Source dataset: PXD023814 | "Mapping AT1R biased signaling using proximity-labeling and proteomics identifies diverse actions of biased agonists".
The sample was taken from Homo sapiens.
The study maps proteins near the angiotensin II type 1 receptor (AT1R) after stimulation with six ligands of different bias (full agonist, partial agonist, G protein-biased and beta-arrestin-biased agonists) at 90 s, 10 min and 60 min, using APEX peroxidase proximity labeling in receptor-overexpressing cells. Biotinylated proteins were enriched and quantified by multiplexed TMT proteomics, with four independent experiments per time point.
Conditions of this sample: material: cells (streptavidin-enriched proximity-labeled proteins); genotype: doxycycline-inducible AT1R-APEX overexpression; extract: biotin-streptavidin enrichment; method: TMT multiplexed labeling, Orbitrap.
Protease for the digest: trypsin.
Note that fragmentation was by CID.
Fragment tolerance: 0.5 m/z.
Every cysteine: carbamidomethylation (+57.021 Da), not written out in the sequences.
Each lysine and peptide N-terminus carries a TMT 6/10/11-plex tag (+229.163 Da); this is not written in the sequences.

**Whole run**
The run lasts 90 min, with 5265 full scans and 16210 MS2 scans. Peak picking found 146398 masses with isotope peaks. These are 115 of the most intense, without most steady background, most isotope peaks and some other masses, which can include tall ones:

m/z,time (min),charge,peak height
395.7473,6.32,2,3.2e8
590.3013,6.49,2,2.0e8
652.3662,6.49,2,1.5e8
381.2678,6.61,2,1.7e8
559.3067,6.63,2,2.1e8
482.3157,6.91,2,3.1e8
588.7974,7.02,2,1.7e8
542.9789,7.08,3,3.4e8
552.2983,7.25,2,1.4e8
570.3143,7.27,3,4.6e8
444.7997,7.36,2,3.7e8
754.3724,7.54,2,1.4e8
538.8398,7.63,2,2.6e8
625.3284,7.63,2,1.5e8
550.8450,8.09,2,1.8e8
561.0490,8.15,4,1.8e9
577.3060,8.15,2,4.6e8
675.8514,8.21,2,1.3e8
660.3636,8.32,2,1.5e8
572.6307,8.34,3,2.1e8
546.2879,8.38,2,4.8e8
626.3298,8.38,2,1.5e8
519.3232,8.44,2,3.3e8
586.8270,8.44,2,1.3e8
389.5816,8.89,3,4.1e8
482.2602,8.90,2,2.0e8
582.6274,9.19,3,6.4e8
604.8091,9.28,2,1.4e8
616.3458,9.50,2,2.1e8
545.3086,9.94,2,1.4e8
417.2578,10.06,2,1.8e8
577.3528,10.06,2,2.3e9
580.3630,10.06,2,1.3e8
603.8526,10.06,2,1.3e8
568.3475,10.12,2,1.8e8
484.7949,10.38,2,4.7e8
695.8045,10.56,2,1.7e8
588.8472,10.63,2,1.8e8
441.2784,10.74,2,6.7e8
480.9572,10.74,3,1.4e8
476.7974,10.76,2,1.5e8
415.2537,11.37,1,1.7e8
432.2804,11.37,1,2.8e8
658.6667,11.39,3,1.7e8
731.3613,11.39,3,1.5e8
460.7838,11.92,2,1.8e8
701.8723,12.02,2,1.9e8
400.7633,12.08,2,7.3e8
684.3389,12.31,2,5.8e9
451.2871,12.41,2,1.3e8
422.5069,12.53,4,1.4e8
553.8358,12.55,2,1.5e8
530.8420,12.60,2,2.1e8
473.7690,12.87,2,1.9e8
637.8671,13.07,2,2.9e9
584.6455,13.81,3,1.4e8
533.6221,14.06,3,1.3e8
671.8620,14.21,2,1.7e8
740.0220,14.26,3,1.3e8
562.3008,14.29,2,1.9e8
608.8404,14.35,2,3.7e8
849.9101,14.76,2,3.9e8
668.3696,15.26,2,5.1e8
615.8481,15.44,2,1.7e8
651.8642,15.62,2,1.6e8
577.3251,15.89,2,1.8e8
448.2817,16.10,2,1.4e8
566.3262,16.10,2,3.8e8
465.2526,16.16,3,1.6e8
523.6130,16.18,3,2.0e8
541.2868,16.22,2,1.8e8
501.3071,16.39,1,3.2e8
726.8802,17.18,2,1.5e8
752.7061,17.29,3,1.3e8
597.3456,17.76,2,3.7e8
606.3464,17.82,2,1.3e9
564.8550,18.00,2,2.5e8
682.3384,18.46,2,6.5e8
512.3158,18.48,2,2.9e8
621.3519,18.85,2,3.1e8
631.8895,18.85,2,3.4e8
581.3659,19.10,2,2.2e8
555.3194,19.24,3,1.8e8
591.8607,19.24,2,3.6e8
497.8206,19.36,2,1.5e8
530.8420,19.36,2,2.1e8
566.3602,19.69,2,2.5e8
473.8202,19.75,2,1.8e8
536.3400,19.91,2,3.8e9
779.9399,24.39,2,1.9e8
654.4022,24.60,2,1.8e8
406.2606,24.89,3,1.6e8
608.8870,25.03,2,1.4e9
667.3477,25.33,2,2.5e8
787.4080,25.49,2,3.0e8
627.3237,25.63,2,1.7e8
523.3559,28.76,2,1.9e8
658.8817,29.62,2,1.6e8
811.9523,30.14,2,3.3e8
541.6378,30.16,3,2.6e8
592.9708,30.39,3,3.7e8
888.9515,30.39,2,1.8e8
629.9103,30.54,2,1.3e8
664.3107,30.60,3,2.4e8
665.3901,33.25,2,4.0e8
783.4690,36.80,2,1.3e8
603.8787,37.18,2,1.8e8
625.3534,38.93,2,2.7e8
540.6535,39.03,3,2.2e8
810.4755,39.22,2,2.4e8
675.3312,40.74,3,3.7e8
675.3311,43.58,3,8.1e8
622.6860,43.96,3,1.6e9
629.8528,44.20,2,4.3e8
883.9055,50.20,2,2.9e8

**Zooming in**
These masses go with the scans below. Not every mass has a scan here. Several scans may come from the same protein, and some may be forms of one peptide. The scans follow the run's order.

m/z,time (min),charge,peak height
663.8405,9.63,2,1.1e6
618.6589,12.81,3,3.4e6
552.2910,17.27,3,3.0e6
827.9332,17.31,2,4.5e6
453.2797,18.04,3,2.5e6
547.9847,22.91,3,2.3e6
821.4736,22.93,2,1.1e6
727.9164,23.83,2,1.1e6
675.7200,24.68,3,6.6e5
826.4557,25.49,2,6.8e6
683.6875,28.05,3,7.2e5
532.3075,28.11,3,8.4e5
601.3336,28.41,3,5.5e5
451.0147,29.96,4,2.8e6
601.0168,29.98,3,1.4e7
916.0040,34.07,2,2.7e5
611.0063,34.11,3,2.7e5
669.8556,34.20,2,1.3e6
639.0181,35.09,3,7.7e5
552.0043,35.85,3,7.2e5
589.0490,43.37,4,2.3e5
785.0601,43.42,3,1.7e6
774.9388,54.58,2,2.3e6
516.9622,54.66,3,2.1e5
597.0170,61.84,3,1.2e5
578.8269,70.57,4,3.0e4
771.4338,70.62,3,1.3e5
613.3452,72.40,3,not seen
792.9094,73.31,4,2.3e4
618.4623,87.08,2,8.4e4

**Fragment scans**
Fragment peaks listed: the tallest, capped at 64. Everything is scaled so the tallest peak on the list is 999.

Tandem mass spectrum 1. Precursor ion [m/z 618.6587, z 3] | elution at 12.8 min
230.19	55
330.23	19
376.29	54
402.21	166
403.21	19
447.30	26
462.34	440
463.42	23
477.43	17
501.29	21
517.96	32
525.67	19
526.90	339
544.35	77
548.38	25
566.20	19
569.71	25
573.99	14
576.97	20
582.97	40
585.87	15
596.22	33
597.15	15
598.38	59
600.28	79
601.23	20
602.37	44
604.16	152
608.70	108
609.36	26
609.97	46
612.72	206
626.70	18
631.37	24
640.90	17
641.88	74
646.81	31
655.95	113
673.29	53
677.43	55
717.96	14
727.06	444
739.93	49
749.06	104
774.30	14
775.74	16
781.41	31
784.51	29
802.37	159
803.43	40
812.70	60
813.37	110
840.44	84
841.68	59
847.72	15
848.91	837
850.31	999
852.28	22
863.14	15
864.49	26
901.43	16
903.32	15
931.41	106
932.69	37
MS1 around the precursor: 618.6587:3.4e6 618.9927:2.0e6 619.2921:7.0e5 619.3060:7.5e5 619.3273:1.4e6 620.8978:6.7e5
Assigned peaks: no assignments
Candidates: no reliable match

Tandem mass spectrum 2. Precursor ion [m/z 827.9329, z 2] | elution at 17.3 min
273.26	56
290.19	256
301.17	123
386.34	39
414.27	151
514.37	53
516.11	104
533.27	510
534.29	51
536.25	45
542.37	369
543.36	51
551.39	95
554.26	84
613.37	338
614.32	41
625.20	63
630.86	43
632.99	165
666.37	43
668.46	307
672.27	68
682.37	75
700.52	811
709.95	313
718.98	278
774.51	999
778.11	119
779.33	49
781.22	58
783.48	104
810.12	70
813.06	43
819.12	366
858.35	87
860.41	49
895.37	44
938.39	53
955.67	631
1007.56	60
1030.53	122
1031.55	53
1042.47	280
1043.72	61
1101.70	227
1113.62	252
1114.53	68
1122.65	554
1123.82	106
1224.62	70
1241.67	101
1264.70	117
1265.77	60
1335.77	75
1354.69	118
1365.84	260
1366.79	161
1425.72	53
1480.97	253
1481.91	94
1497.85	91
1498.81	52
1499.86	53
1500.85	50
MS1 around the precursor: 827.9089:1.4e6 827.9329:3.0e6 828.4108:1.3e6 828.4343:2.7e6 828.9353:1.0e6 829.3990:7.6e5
Assigned peaks:
- y2, 290.19
- y4, 533.27
- y7, 858.35
- y8, 955.67
- y9, 1042.47
- y10, 1113.62
- y11, 1241.67
- y12, 1354.69
- b1, 301.17
- b2, 414.27
- b3, 542.37
- b4, 613.37
- b5, 700.52
- b8, 1007.56
- b9, 1122.65
- b11, 1365.84
- b12, 1480.97
- y4-NH3, 516.11
- y8-NH3, 938.39
- y11-NH3, 1224.62
- b5-H2O, 682.37
- a2, 386.34
- a3, 514.37
- parent-H2O 2+, 819.12
- y4 M+1, 534.29
- b3 M+1, 543.36
- b4 M+1, 614.32
- y10 M+1, 1114.53
- b9 M+1, 1123.82
- b11 M+1, 1366.79
- b12 M+1, 1481.91
Candidates:
#1 ALQASPPLDQDDR, 0.99
Protein: Tight junction protein 2 (TJP2, Q9UDY2)

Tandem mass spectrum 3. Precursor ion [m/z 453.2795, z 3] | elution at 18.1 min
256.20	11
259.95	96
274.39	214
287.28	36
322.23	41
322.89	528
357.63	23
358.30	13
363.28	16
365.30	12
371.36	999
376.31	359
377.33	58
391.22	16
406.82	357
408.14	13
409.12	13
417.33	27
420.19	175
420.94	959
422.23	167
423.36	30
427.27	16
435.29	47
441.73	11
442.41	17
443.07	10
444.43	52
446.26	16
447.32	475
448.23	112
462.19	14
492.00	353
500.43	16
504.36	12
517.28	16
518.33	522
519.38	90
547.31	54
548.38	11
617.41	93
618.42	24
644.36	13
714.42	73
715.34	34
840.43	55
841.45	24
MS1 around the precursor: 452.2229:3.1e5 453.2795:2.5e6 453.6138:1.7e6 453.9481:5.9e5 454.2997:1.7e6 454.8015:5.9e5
Assigned peaks:
- y1, 376.31
- y2, 447.32
- y3, 518.33
- y3 2+, 259.95
- y4, 617.41
- y5, 714.42
- y5 2+, 357.63
- b1, 287.28
- b3, 547.31
- b3 2+, 274.39
- b4, 644.36
- b4 2+, 322.89
- b5 2+, 371.36
- b6, 840.43
- b6 2+, 420.94
- b8 2+, 492.00
- a2, 422.23
- y1 M+1, 377.33
- y2 M+1, 448.23
- y3 M+1, 519.38
- b3 M+1, 548.38
- y4 M+1, 618.42
- y5 M+1, 715.34
- b6 M+1, 841.45
Candidates:
#1 GYPPPVAAK, 0.99
Protein: Tight junction protein 2 (TJP2, Q9UDY2)

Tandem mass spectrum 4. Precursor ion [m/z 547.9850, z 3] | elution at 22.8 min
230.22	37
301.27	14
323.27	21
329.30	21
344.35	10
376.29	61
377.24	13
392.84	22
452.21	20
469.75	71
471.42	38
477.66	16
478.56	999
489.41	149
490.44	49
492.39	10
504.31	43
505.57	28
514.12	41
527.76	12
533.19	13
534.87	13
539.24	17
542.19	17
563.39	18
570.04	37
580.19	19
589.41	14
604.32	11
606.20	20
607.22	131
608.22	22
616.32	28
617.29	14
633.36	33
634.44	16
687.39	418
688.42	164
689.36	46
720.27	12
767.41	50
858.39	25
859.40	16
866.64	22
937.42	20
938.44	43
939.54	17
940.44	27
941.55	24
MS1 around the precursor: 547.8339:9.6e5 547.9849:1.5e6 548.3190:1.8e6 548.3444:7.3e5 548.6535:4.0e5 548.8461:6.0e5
Assigned peaks:
- y1, 376.29
- y2, 504.31
- y3, 633.36
- y5, 858.39
- y6 2+, 478.56
- b5, 687.39
- b6 2+, 392.84
- b9 2+, 570.04
- y6-NH3, 938.44
- y1 M+1, 377.24
- y3 M+1, 634.44
- b5 M+1, 688.42
- y5 M+1, 859.40
- y6-NH3 M+1, 939.54
Candidates:
#1 MLAAAPPQEQK, 0.99
Protein: Polyadenylate-binding protein 4 (PABPC4, Q13310)

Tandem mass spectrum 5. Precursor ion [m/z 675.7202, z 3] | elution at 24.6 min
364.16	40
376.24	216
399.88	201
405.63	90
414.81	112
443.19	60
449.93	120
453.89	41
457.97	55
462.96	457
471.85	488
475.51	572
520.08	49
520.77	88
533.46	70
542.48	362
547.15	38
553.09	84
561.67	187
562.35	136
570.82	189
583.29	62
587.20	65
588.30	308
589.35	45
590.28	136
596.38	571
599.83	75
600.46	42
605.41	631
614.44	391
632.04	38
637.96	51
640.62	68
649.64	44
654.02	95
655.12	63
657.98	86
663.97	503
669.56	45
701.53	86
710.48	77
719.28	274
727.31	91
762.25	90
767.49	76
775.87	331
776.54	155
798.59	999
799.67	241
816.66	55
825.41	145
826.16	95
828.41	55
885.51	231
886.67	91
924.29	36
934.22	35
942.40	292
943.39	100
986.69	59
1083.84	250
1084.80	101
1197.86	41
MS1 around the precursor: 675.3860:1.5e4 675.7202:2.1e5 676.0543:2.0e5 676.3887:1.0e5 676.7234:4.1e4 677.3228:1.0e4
Assigned peaks:
- y1, 376.24
- y2, 475.51
- y3, 588.30
- y4, 701.53
- y5, 798.59
- y5 2+, 399.88
- y6, 885.51
- y7, 986.69
- y8, 1083.84
- y8 2+, 542.48
- y9, 1197.86
- b4, 590.28
- b5, 727.31
- b5 2+, 364.16
- b6, 828.41
- b6 2+, 414.81
- b7, 942.40
- b7 2+, 471.85
- b9 2+, 570.82
- b10 2+, 614.44
- b12 2+, 719.28
- b14 2+, 825.41
- y8-H2O 2+, 533.46
- b7-H2O 2+, 462.96
- b9-H2O 2+, 561.67
- b10-H2O 2+, 605.41
- b11-H2O 2+, 654.02
- b13 2+ or y12 2+, 775.87
- y3 M+1, 589.35
- y5 M+1, 799.67
- y6 M+1, 886.67
- b7 M+1, 943.39
- y8 M+1, 1084.80
Candidates:
#1 TGSDHTNPTSPLLVK, 0.99
Protein: RalBP1-associated Eps domain-containing protein 1 (REPS1, Q96D71)

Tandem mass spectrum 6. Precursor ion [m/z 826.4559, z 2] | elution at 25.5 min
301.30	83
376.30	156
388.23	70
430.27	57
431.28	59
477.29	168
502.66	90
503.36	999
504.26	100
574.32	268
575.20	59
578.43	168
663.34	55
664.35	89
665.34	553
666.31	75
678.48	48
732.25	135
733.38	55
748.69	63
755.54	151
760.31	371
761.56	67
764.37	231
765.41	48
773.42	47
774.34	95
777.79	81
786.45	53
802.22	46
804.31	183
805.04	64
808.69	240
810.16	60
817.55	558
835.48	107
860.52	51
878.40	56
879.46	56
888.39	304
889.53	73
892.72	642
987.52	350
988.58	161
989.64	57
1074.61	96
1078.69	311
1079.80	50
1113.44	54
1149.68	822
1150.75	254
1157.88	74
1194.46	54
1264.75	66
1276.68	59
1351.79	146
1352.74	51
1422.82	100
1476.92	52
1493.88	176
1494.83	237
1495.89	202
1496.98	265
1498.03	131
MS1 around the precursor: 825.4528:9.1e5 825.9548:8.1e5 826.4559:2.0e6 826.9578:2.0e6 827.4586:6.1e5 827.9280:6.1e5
Assigned peaks:
- y1, 376.30
- y2, 477.29
- y3, 578.43
- y4, 665.34
- y5, 764.37
- y6, 835.48
- y7, 892.72
- y8, 1078.69
- y9, 1149.68
- y10, 1264.75
- y11, 1351.79
- b1, 301.30
- b2, 388.23
- b3, 503.36
- b4, 574.32
- b5, 760.31
- b7, 888.39
- b8, 987.52
- b9, 1074.61
- b11, 1276.68
- a5, 732.25
- a7, 860.52
- parent-H2O 2+, 817.55
- b3 M+1, 504.26
- b4 M+1, 575.20
- y4 M+1, 666.31
- y5 M+1, 765.41
- b7 M+1, 889.53
- b8 M+1, 988.58
- y8 M+1, 1079.80
- y9 M+1, 1150.75
- y11 M+1, 1352.74
Candidates:
#1 ASDAWGAVSTTK, 0.99
Protein: Epsin-2 (EPN2, O95208)

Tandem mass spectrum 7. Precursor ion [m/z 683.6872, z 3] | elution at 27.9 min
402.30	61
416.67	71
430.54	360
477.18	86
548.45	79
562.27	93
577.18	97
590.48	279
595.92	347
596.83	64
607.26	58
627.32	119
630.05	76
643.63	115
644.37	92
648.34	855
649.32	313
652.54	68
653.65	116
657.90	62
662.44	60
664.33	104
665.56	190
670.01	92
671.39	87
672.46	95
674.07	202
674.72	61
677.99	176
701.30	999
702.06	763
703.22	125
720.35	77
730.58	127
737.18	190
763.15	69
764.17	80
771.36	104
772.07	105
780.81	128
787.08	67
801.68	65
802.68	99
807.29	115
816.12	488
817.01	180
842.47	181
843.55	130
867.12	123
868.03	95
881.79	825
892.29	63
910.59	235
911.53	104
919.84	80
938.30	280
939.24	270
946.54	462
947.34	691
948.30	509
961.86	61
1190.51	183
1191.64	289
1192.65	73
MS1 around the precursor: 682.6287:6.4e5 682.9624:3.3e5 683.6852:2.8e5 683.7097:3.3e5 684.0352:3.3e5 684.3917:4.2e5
Assigned peaks:
- y5, 577.18
- y6, 648.34
- y8, 892.29
- y12, 1190.51
- y12 2+, 595.92
- y13 2+, 674.07
- y14 2+, 730.58
- y15 2+, 787.08
- y16 2+, 867.12
- b2, 477.18
- b3, 590.48
- b5 2+, 430.54
- b11 2+, 701.30
- b12 2+, 737.18
- b13 2+, 780.81
- b14 2+, 816.12
- b15 2+, 881.79
- b16 2+, 938.30
- y3-NH3, 402.30
- b5-NH3, 842.47
- b13-H2O 2+, 771.36
- a3, 562.27
- parent-H2O 3+, 677.99
- y6 M+1, 649.32
Candidates:
#1 SCILRPGGSEDASAMLR, 0.99
Protein: Thimet oligopeptidase (THOP1, P52888)

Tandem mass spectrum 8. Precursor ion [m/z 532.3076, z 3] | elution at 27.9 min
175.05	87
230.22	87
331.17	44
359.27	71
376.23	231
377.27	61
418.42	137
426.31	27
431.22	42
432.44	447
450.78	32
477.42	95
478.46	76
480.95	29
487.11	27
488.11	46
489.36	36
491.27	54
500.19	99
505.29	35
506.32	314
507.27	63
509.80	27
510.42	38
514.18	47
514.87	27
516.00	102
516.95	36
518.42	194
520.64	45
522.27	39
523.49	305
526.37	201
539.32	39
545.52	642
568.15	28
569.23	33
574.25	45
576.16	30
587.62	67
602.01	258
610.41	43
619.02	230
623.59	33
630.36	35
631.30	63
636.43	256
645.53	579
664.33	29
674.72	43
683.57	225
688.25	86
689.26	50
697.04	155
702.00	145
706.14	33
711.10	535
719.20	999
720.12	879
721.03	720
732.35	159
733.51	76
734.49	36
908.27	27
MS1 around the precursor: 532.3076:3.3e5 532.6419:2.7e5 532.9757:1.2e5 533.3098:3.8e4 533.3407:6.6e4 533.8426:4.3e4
Assigned peaks:
- y1, 175.05
- y6, 732.35
- y8 2+, 619.02
- b1, 359.27
- b3 2+, 432.44
- b4 2+, 480.95
- b6 2+, 602.01
- b7 2+, 645.53
- b8 2+, 711.10
- y3-NH3, 376.23
- b7-H2O 2+, 636.43
- b8-H2O 2+, 702.00
- a1, 331.17
- y4 or b2, 506.32
- y7 2+ or b5 2+, 545.52
- parent-H2O 3+, 526.37
- y3-NH3 M+1, 377.27
- y6 M+1, 733.51
Candidates:
#1 EFKPEISMR, 0.99
Protein: Protein diaphanous homolog 3 (DIAPH3, Q9NSV4)

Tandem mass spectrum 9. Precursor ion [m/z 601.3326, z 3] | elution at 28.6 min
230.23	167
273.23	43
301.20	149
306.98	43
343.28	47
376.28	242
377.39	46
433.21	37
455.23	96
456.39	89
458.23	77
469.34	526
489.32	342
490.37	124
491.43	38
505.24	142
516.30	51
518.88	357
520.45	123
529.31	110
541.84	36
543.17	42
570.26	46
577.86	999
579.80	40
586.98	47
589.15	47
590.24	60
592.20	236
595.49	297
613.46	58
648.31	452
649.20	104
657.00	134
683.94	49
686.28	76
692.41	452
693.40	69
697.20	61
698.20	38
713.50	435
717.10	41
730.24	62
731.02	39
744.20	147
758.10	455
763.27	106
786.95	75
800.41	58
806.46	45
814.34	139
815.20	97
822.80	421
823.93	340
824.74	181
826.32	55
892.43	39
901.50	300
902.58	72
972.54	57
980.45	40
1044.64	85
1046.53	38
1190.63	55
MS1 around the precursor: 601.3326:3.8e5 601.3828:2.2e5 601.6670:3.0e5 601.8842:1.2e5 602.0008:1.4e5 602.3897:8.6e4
Relative to scan 7, the neutral mass is about 247.06 Da lighter. Recurring here: that scan's y6, y8 and y12. Shifted by that mass, divided by the ion's charge: scan 7's b3 to 343.28 (b1 here), b5 2+ to 306.98 (b3 2+ here), b11 2+ to 577.86 (b9 2+ here), b12 2+ to 613.46 (b10 2+ here), b13 2+ to 657.00 (b11 2+ here).
Assigned peaks:
- y6, 648.31
- y7, 763.27
- y8, 892.43
- y10 2+, 518.88
- y12, 1190.63
- b1, 343.28
- b3 2+, 306.98
- b8 2+, 520.45
- b9 2+, 577.86
- b10 2+, 613.46
- b11 2+, 657.00
- b12 2+, 692.41
- b13 2+, 758.10
- b14 2+, 814.34
- y6 M+1, 649.20
Candidates:
#1 ILRPGGSEDASAMLR, 0.99
Protein: Thimet oligopeptidase (THOP1, P52888)

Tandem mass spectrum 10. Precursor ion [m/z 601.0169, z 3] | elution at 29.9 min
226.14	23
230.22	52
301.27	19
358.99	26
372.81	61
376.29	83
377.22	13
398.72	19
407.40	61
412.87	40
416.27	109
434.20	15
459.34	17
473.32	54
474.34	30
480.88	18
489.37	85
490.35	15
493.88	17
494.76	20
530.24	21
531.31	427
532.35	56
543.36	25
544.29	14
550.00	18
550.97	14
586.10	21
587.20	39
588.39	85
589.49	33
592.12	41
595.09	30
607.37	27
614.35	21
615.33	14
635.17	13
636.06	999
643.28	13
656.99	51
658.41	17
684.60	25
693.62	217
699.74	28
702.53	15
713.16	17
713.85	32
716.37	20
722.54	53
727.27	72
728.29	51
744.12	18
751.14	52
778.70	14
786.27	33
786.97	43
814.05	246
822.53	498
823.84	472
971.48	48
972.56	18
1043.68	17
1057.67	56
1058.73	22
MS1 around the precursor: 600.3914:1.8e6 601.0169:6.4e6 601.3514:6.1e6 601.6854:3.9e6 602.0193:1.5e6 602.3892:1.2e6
Assigned peaks:
- y1, 376.29
- y2, 489.37
- y5 2+, 407.40
- y7, 1057.67
- y9 2+, 636.06
- y10 2+, 693.62
- y11 2+, 751.14
- b2, 416.27
- b3, 531.31
- b5 2+, 372.81
- b8 2+, 543.36
- b10 2+, 656.99
- b7-NH3, 971.48
- y3 or b4, 588.39
- y1 M+1, 377.22
- y2 M+1, 490.35
- b3 M+1, 532.35
- b7-NH3 M+1, 972.56
- y7 M+1, 1058.73
Candidates:
#1 ADDGRPFPQVIK, 0.99
Protein: Fructose-bisphosphate aldolase A (ALDOA, P04075)

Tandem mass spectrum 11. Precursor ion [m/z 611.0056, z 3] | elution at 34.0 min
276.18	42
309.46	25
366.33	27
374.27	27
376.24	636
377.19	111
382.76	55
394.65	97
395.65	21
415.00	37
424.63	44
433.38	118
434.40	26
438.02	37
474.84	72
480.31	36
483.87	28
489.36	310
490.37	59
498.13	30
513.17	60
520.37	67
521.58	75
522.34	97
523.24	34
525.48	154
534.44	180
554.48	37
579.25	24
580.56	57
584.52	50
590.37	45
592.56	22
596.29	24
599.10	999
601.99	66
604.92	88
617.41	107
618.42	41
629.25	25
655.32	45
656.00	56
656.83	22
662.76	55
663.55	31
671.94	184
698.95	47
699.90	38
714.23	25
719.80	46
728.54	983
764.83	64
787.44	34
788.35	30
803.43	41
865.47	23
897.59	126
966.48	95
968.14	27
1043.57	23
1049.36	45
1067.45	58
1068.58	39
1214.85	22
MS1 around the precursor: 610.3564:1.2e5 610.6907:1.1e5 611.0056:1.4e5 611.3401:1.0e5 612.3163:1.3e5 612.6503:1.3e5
Assigned peaks:
- y1, 376.24
- y2, 489.36
- y3, 617.41
- y4 2+, 382.76
- y5, 865.47
- y5 2+, 433.38
- b5, 803.43
- b6, 966.48
- b6 2+, 483.87
- b7, 1067.45
- b7 2+, 534.44
- b9 2+, 671.94
- b10 2+, 728.54
- b7-H2O 2+, 525.48
- b8-H2O 2+, 599.10
- parent-H2O 3+, 604.92
- y1 M+1, 377.19
- y2 M+1, 490.37
- y3 M+1, 618.42
- b7 M+1, 1068.58
Candidates:
#1 EQQSTYTFQLK, 0.99
Protein: Protocadherin-1 (PCDH1, Q08174)

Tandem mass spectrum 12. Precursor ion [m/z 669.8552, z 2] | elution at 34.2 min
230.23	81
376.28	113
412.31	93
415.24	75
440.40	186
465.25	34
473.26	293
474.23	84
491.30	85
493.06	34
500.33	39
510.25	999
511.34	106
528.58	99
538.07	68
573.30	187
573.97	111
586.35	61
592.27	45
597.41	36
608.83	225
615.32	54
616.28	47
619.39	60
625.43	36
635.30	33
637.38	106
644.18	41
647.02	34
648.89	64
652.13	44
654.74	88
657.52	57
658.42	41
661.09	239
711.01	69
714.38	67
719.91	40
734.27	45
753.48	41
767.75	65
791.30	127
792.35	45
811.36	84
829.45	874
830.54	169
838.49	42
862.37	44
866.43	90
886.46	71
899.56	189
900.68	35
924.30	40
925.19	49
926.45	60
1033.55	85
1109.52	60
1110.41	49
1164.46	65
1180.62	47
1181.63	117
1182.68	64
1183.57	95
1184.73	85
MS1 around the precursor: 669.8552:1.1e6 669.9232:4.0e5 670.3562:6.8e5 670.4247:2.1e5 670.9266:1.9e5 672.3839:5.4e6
Assigned peaks:
- y4, 510.25
- y7, 811.36
- b2, 415.24
- b4, 615.32
- b5, 714.38
- b6, 829.45
- b7, 886.46
- b8, 1033.55
- b9, 1164.46
- b4-H2O, 597.41
- a3, 500.33
- parent-H2O 2+, 661.09
- b6 M+1, 830.54
Candidates:
#1 GQISVDGFMR, 0.99
Protein: 1-phosphatidylinositol 4,5-bisphosphate phosphodiesterase beta-1 (PLCB1, Q9NQ66)

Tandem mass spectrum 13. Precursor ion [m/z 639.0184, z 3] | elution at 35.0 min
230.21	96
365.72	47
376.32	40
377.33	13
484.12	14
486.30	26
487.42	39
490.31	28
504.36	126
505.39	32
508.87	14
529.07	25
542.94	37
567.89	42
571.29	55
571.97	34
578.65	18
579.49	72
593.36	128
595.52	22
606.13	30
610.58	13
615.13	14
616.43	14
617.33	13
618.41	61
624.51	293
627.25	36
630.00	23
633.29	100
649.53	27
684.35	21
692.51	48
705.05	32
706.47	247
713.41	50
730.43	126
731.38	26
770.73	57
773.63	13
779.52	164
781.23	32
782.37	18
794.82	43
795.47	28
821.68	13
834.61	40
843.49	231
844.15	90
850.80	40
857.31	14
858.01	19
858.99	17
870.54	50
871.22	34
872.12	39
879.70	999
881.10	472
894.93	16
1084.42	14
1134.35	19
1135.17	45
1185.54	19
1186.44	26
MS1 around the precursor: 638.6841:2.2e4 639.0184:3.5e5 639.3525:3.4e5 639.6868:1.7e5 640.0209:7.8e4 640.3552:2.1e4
Assigned peaks: no assignments
Candidates: no confident match

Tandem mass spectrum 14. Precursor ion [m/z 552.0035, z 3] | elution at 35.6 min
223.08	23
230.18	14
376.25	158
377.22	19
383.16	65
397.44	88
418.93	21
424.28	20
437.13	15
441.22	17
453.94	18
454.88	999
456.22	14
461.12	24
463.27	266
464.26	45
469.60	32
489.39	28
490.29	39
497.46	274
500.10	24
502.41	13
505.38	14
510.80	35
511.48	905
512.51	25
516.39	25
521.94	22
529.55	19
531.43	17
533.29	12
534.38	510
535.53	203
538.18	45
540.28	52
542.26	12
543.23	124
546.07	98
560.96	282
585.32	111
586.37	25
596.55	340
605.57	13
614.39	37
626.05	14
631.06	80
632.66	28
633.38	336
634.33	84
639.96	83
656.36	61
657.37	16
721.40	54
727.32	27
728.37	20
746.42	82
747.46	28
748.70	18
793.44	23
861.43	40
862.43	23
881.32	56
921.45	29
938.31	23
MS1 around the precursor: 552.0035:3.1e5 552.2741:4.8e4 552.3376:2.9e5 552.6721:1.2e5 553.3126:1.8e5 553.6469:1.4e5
Assigned peaks:
- y1, 376.25
- y2, 463.27
- y3, 534.38
- y4, 633.38
- y5, 746.42
- y6, 861.43
- b3, 585.32
- b5, 793.44
- b5 2+, 397.44
- b6 2+, 454.88
- b7 2+, 511.48
- b8 2+, 560.96
- b9 2+, 596.55
- b10 2+, 639.96
- y3-H2O, 516.39
- b10-H2O 2+, 631.06
- parent-H2O 3+, 546.07
- y1 M+1, 377.22
- y2 M+1, 464.26
- b3 M+1, 586.37
- y4 M+1, 634.33
- y5 M+1, 747.46
- y6 M+1, 862.43
Candidates:
#1 LLEAHDIVASK, 0.99
Protein: Protein PALS2 (PALS2, Q9NZW5)

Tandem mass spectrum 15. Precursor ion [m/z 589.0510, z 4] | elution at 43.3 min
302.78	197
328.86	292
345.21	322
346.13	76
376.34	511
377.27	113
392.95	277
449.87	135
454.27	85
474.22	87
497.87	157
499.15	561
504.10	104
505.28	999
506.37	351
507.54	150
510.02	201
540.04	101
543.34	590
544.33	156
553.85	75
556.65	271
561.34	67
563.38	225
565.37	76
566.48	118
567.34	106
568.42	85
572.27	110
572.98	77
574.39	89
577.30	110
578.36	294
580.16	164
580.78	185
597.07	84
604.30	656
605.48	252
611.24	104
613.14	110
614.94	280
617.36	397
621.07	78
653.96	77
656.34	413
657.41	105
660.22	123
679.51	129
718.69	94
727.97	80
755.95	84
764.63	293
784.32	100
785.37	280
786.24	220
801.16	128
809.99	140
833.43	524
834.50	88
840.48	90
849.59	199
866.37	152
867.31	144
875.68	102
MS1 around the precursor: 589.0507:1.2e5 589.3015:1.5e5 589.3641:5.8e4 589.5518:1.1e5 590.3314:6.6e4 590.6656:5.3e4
Assigned peaks:
- y1, 376.34
- y2, 505.28
- y3, 604.30
- y10 2+, 727.97
- y11 2+, 785.37
- y12 2+, 849.59
- b1, 345.21
- b3, 543.34
- b4, 656.34
- b8 2+, 565.37
- b9 2+, 614.94
- b10 2+, 679.51
- b12 2+, 809.99
- b13 2+, 875.68
- y1 M+1, 377.27
- y2 M+1, 506.37
- b3 M+1, 544.33
- y3 M+1, 605.48
- b4 M+1, 657.41
Candidates:
#1 DVVIQDDDVECTMVEK, 0.90
Protein: Protein kinase C alpha type (PRKCA, P17252) (or a close relative)

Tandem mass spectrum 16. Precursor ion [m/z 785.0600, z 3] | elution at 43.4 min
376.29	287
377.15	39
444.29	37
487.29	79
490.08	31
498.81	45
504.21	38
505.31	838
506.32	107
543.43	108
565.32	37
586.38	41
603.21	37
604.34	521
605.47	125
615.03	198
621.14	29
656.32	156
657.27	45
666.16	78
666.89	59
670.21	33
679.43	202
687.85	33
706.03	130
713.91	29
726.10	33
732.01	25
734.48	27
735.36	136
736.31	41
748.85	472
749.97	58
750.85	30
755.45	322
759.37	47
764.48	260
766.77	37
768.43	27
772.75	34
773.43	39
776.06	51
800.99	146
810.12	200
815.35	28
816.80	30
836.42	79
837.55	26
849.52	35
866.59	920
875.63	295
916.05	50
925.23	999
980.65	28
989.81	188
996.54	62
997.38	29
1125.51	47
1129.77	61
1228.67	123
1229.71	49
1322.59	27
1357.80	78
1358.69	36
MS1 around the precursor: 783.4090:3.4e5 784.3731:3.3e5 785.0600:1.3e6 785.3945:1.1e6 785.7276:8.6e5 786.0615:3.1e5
The same neutral mass as scan 15, at another charge and at about the same time. Shared peaks include that scan's b9 2+, b10 2+, b12 2+, b13 2+, y1, y2, y3 and y12 2+.
Assigned peaks:
- y1, 376.29
- y2, 505.31
- y3, 604.34
- y4, 735.36
- y5, 836.42
- y7, 1125.51
- y12 2+, 849.52
- b2, 444.29
- b3, 543.43
- b4, 656.32
- b8 2+, 565.32
- b9, 1228.67
- b9 2+, 615.03
- b10, 1357.80
- b10 2+, 679.43
- b11 2+, 759.37
- b12 2+, 810.12
- b13 2+, 875.63
- b14 2+, 925.23
- b15 2+, 989.81
- y2-H2O, 487.29
- y3-H2O, 586.38
- b12-H2O 2+, 800.99
- b13-H2O 2+, 866.59
- y1 M+1, 377.15
- y2 M+1, 506.32
- y3 M+1, 605.47
- b4 M+1, 657.27
- y4 M+1, 736.31
- y5 M+1, 837.55
- b9 M+1, 1229.71
- b10 M+1, 1358.69
Candidates:
#1 DVVIQDDDVECTMVEK, 0.99
Protein: Protein kinase C alpha type (PRKCA, P17252) (or a close relative)

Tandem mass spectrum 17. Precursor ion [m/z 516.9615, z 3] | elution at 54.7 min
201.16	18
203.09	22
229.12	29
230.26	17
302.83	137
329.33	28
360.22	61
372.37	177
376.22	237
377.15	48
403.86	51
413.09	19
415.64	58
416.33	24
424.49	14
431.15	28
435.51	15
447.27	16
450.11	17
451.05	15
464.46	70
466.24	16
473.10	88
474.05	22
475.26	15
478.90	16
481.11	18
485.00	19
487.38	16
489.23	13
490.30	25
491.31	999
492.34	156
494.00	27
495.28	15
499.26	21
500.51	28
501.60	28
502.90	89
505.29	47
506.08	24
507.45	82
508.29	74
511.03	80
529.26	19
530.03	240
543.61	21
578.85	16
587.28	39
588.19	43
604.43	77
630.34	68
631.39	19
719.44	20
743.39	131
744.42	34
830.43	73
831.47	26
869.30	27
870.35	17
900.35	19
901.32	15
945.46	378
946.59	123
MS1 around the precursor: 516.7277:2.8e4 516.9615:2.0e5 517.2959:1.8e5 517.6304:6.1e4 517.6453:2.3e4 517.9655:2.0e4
Assigned peaks:
- y1, 376.22
- y2, 491.31
- y3, 604.43
- y3 2+, 302.83
- y4, 719.44
- y4 2+, 360.22
- y5 2+, 403.86
- b1, 329.33
- b3, 630.34
- b4, 743.39
- b4 2+, 372.37
- b5, 830.43
- b5 2+, 415.64
- b6, 945.46
- b6 2+, 473.10
- b7 2+, 530.03
- y1 M+1, 377.15
- y2 M+1, 492.34
- b3 M+1, 631.39
- b4 M+1, 744.42
- b5 M+1, 831.47
- b6 M+1, 946.59
Candidates:
#1 VWDLSDIDK, 0.99
Protein: Epidermal growth factor receptor substrate 15-like 1 (EPS15L1, Q9UBC2)

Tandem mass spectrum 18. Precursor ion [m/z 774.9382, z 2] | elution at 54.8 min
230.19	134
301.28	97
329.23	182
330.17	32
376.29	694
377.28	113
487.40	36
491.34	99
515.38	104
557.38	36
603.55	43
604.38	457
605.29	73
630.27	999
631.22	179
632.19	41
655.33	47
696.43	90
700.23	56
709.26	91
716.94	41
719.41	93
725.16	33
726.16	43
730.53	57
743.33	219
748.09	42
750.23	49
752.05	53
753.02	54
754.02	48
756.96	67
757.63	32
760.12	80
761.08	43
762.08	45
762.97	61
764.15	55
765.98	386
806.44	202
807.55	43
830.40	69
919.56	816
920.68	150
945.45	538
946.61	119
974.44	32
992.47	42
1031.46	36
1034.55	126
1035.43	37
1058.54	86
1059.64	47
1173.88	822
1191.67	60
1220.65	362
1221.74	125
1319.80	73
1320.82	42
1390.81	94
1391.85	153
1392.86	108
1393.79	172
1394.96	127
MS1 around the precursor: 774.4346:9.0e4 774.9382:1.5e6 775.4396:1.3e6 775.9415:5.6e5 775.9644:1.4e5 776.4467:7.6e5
The same neutral mass as scan 17, at another charge and at about the same time. The peaks in common include that scan's b3, b4, b5, b6, y1, y2, y3 and y4.
Assigned peaks:
- y1, 376.29
- y2, 491.34
- y3, 604.38
- y4, 719.41
- y5, 806.44
- y6, 919.56
- y7, 1034.55
- y8, 1220.65
- b1, 329.23
- b2, 515.38
- b3, 630.27
- b4, 743.33
- b5, 830.40
- b6, 945.45
- b7, 1058.54
- a1, 301.28
- a2, 487.40
- parent-H2O 2+, 765.98
- y1 M+1, 377.28
- y3 M+1, 605.29
- b3 M+1, 631.22
- y5 M+1, 807.55
- y6 M+1, 920.68
- b6 M+1, 946.61
- y7 M+1, 1035.43
- b7 M+1, 1059.64
- y8 M+1, 1221.74
Candidates:
#1 VWDLSDIDK, 0.99
Protein: Epidermal growth factor receptor substrate 15-like 1 (EPS15L1, Q9UBC2)

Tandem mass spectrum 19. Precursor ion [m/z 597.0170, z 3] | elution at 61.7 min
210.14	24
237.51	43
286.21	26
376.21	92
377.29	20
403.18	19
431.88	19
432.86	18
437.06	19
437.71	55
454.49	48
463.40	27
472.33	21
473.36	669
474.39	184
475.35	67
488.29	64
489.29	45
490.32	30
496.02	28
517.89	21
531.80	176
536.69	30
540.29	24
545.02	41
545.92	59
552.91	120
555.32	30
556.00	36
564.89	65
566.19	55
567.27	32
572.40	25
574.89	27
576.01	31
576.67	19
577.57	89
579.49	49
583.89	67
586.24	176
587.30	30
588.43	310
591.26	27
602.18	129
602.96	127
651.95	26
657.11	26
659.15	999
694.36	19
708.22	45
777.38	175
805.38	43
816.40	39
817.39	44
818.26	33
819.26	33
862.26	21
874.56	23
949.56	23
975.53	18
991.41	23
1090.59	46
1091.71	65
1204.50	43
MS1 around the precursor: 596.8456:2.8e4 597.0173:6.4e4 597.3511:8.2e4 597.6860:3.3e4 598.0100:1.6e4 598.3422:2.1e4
Assigned peaks:
- y1, 376.21
- y2, 473.36
- b6, 805.38
- b8, 975.53
- b8 2+, 488.29
- b9, 1090.59
- b9 2+, 545.92
- b10 2+, 602.18
- b11 2+, 659.15
- a6, 777.38
- y1 M+1, 377.29
- y2 M+1, 474.39
Candidates:
#1 GQADGFGLDILPK, 0.90
Protein: Formin-2 (FMN2, Q9NZ56)

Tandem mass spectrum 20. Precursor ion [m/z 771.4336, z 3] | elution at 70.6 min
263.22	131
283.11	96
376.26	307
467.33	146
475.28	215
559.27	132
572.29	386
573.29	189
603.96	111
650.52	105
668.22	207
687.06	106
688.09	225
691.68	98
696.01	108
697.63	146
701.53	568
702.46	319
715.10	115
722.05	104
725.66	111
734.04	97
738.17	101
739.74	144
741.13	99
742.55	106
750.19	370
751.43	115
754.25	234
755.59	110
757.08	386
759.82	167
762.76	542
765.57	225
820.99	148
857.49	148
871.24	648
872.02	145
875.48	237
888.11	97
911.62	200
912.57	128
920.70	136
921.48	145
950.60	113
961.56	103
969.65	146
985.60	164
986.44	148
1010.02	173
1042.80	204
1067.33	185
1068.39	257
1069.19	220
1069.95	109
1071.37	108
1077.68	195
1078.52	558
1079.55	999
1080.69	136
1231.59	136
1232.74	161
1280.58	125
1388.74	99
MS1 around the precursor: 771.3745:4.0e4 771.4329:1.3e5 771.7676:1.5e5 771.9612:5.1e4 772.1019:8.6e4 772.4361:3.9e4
Assigned peaks:
- y1, 376.26
- y2, 475.28
- y3, 572.29
- y6, 911.62
- y13 2+, 820.99
- y15 2+, 921.48
- y16 2+, 985.60
- b3, 559.27
- b12 2+, 750.19
- b14 2+, 871.24
- y4 or b11 2+, 701.53
- parent-H2O 3+, 765.57
- y3 M+1, 573.29
- y6 M+1, 912.57
Candidates:
#1 LESLSAATTFEPLEPVK plus a sodium ion in place of a proton (+21.982 Da), site not determined, 0.90
Protein: Nuclear pore complex protein Nup93 (NUP93, Q8N1F7)

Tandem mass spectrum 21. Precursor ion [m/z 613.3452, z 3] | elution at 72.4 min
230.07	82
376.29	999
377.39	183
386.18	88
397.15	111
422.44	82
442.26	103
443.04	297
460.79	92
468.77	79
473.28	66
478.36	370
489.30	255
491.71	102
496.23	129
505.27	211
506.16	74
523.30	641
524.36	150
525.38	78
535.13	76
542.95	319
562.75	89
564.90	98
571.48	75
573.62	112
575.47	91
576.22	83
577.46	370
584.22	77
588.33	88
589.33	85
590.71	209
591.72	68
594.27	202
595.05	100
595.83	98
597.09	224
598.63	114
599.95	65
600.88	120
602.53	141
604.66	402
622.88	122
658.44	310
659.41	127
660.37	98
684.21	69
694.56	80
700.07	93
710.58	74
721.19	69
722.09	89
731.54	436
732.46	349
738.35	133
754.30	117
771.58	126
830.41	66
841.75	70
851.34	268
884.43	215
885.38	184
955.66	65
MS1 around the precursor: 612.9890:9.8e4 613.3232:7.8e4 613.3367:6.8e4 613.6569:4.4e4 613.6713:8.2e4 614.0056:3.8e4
Assigned peaks:
- y1, 376.29
- y2, 523.30
- y3, 594.27
- y4, 754.30
- b3, 571.48
- b5, 771.58
- b6, 884.43
- b6 2+, 443.04
- b7, 955.66
- b8 2+, 542.95
- b9 2+, 622.88
- b10 2+, 658.44
- y2-H2O, 505.27
- y6-H2O 2+, 468.77
- y11-H2O 2+ or b11 2+, 731.54
- y1 M+1, 377.39
- y2-H2O M+1, 506.16
- y2 M+1, 524.36
Candidates:
#1 EVIEAIAECAFK, 0.99
Protein: 1-phosphatidylinositol 4,5-bisphosphate phosphodiesterase beta-1 (PLCB1, Q9NQ66)

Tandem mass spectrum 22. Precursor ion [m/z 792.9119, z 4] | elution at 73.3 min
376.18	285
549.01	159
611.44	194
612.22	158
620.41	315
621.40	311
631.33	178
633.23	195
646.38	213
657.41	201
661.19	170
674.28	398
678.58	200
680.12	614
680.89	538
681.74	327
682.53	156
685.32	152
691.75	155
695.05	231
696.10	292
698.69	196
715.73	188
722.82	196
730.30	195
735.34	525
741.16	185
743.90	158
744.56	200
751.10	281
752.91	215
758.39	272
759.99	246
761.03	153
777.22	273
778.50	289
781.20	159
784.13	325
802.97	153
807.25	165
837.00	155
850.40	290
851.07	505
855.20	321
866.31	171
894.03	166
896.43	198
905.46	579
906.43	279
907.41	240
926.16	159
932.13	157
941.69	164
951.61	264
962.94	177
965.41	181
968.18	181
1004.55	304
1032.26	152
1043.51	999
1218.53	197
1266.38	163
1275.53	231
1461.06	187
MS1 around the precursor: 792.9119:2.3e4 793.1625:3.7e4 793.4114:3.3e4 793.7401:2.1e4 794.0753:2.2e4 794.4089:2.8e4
Assigned peaks: no assignments
Candidates: unknown

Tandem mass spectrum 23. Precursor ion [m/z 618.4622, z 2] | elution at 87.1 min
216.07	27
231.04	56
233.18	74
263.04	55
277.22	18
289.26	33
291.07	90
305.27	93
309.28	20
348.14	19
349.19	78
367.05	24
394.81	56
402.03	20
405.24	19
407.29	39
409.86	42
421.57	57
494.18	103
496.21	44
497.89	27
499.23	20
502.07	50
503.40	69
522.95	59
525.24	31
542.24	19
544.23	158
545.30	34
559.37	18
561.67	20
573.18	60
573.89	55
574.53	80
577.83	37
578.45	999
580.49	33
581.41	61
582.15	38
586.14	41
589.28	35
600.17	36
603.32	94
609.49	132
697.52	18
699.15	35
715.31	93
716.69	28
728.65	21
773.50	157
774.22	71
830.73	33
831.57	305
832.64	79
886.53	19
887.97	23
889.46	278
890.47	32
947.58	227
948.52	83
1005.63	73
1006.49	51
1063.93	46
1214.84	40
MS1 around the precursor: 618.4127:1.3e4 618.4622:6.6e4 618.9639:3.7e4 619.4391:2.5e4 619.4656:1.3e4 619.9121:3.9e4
Assigned peaks: no assignments
Candidates: no reliable match

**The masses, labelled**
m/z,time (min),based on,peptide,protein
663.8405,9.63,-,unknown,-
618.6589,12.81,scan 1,unknown,-
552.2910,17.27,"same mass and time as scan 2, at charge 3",ALQASPPLDQDDR,TJP2
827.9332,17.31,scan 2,ALQASPPLDQDDR,TJP2
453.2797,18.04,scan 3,GYPPPVAAK,TJP2
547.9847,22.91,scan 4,MLAAAPPQEQK,PABPC4
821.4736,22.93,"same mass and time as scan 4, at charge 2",MLAAAPPQEQK,PABPC4
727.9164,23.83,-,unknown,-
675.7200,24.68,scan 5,TGSDHTNPTSPLLVK,REPS1
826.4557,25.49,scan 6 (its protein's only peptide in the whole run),ASDAWGAVSTTK,EPN2 (rests on one peptide)
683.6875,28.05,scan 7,SCILRPGGSEDASAMLR,THOP1
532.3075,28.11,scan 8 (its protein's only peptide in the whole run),EFKPEISMR,DIAPH3 (rests on one peptide)
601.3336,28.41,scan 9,ILRPGGSEDASAMLR,THOP1
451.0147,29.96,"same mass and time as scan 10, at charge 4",ADDGRPFPQVIK,ALDOA
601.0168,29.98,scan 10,ADDGRPFPQVIK,ALDOA
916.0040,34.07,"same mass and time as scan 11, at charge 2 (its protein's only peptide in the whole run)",EQQSTYTFQLK,PCDH1 (rests on one peptide)
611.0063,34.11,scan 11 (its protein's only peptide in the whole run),EQQSTYTFQLK,PCDH1 (rests on one peptide)
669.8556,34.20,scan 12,GQISVDGFMR,PLCB1
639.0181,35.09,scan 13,unknown,-
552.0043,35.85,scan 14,LLEAHDIVASK,PALS2
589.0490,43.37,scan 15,DVVIQDDDVECTMVEK,PRKCA (or a close relative)
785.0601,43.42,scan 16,DVVIQDDDVECTMVEK,PRKCA (or a close relative)
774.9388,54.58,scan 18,VWDLSDIDK,EPS15L1
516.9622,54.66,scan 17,VWDLSDIDK,EPS15L1
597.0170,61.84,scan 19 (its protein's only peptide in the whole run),GQADGFGLDILPK,FMN2 (rests on one peptide)
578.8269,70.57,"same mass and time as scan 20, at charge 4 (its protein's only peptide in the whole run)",LESLSAATTFEPLEPVK with a sodium ion in place of a proton (+21.982 Da) (unlocalised),NUP93 (rests on one peptide)
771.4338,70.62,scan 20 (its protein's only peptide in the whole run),"LESLSAATTFEPLEPVK, carrying a sodium ion in place of a proton (+21.982 Da) at an undetermined site",NUP93 (rests on one peptide)
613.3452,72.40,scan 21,EVIEAIAECAFK,PLCB1
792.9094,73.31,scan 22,unknown,-
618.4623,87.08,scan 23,unknown,-

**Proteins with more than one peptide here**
- Scans 2 and 3: 2 peptides of Tight junction protein 2 (TJP2, Q9UDY2). These scans cover residues 126-138 and 1034-1042 of its 1190 residues.
- Scans 7 and 9: 2 peptides of Thimet oligopeptidase (THOP1, P52888). These scans cover residues 643-659 of its 689 residues.
- Scans 12 and 21: 2 peptides of 1-phosphatidylinositol 4,5-bisphosphate phosphodiesterase beta-1 (PLCB1, Q9NQ66). These scans cover residues 288-297 and 390-401 of its 1216 residues.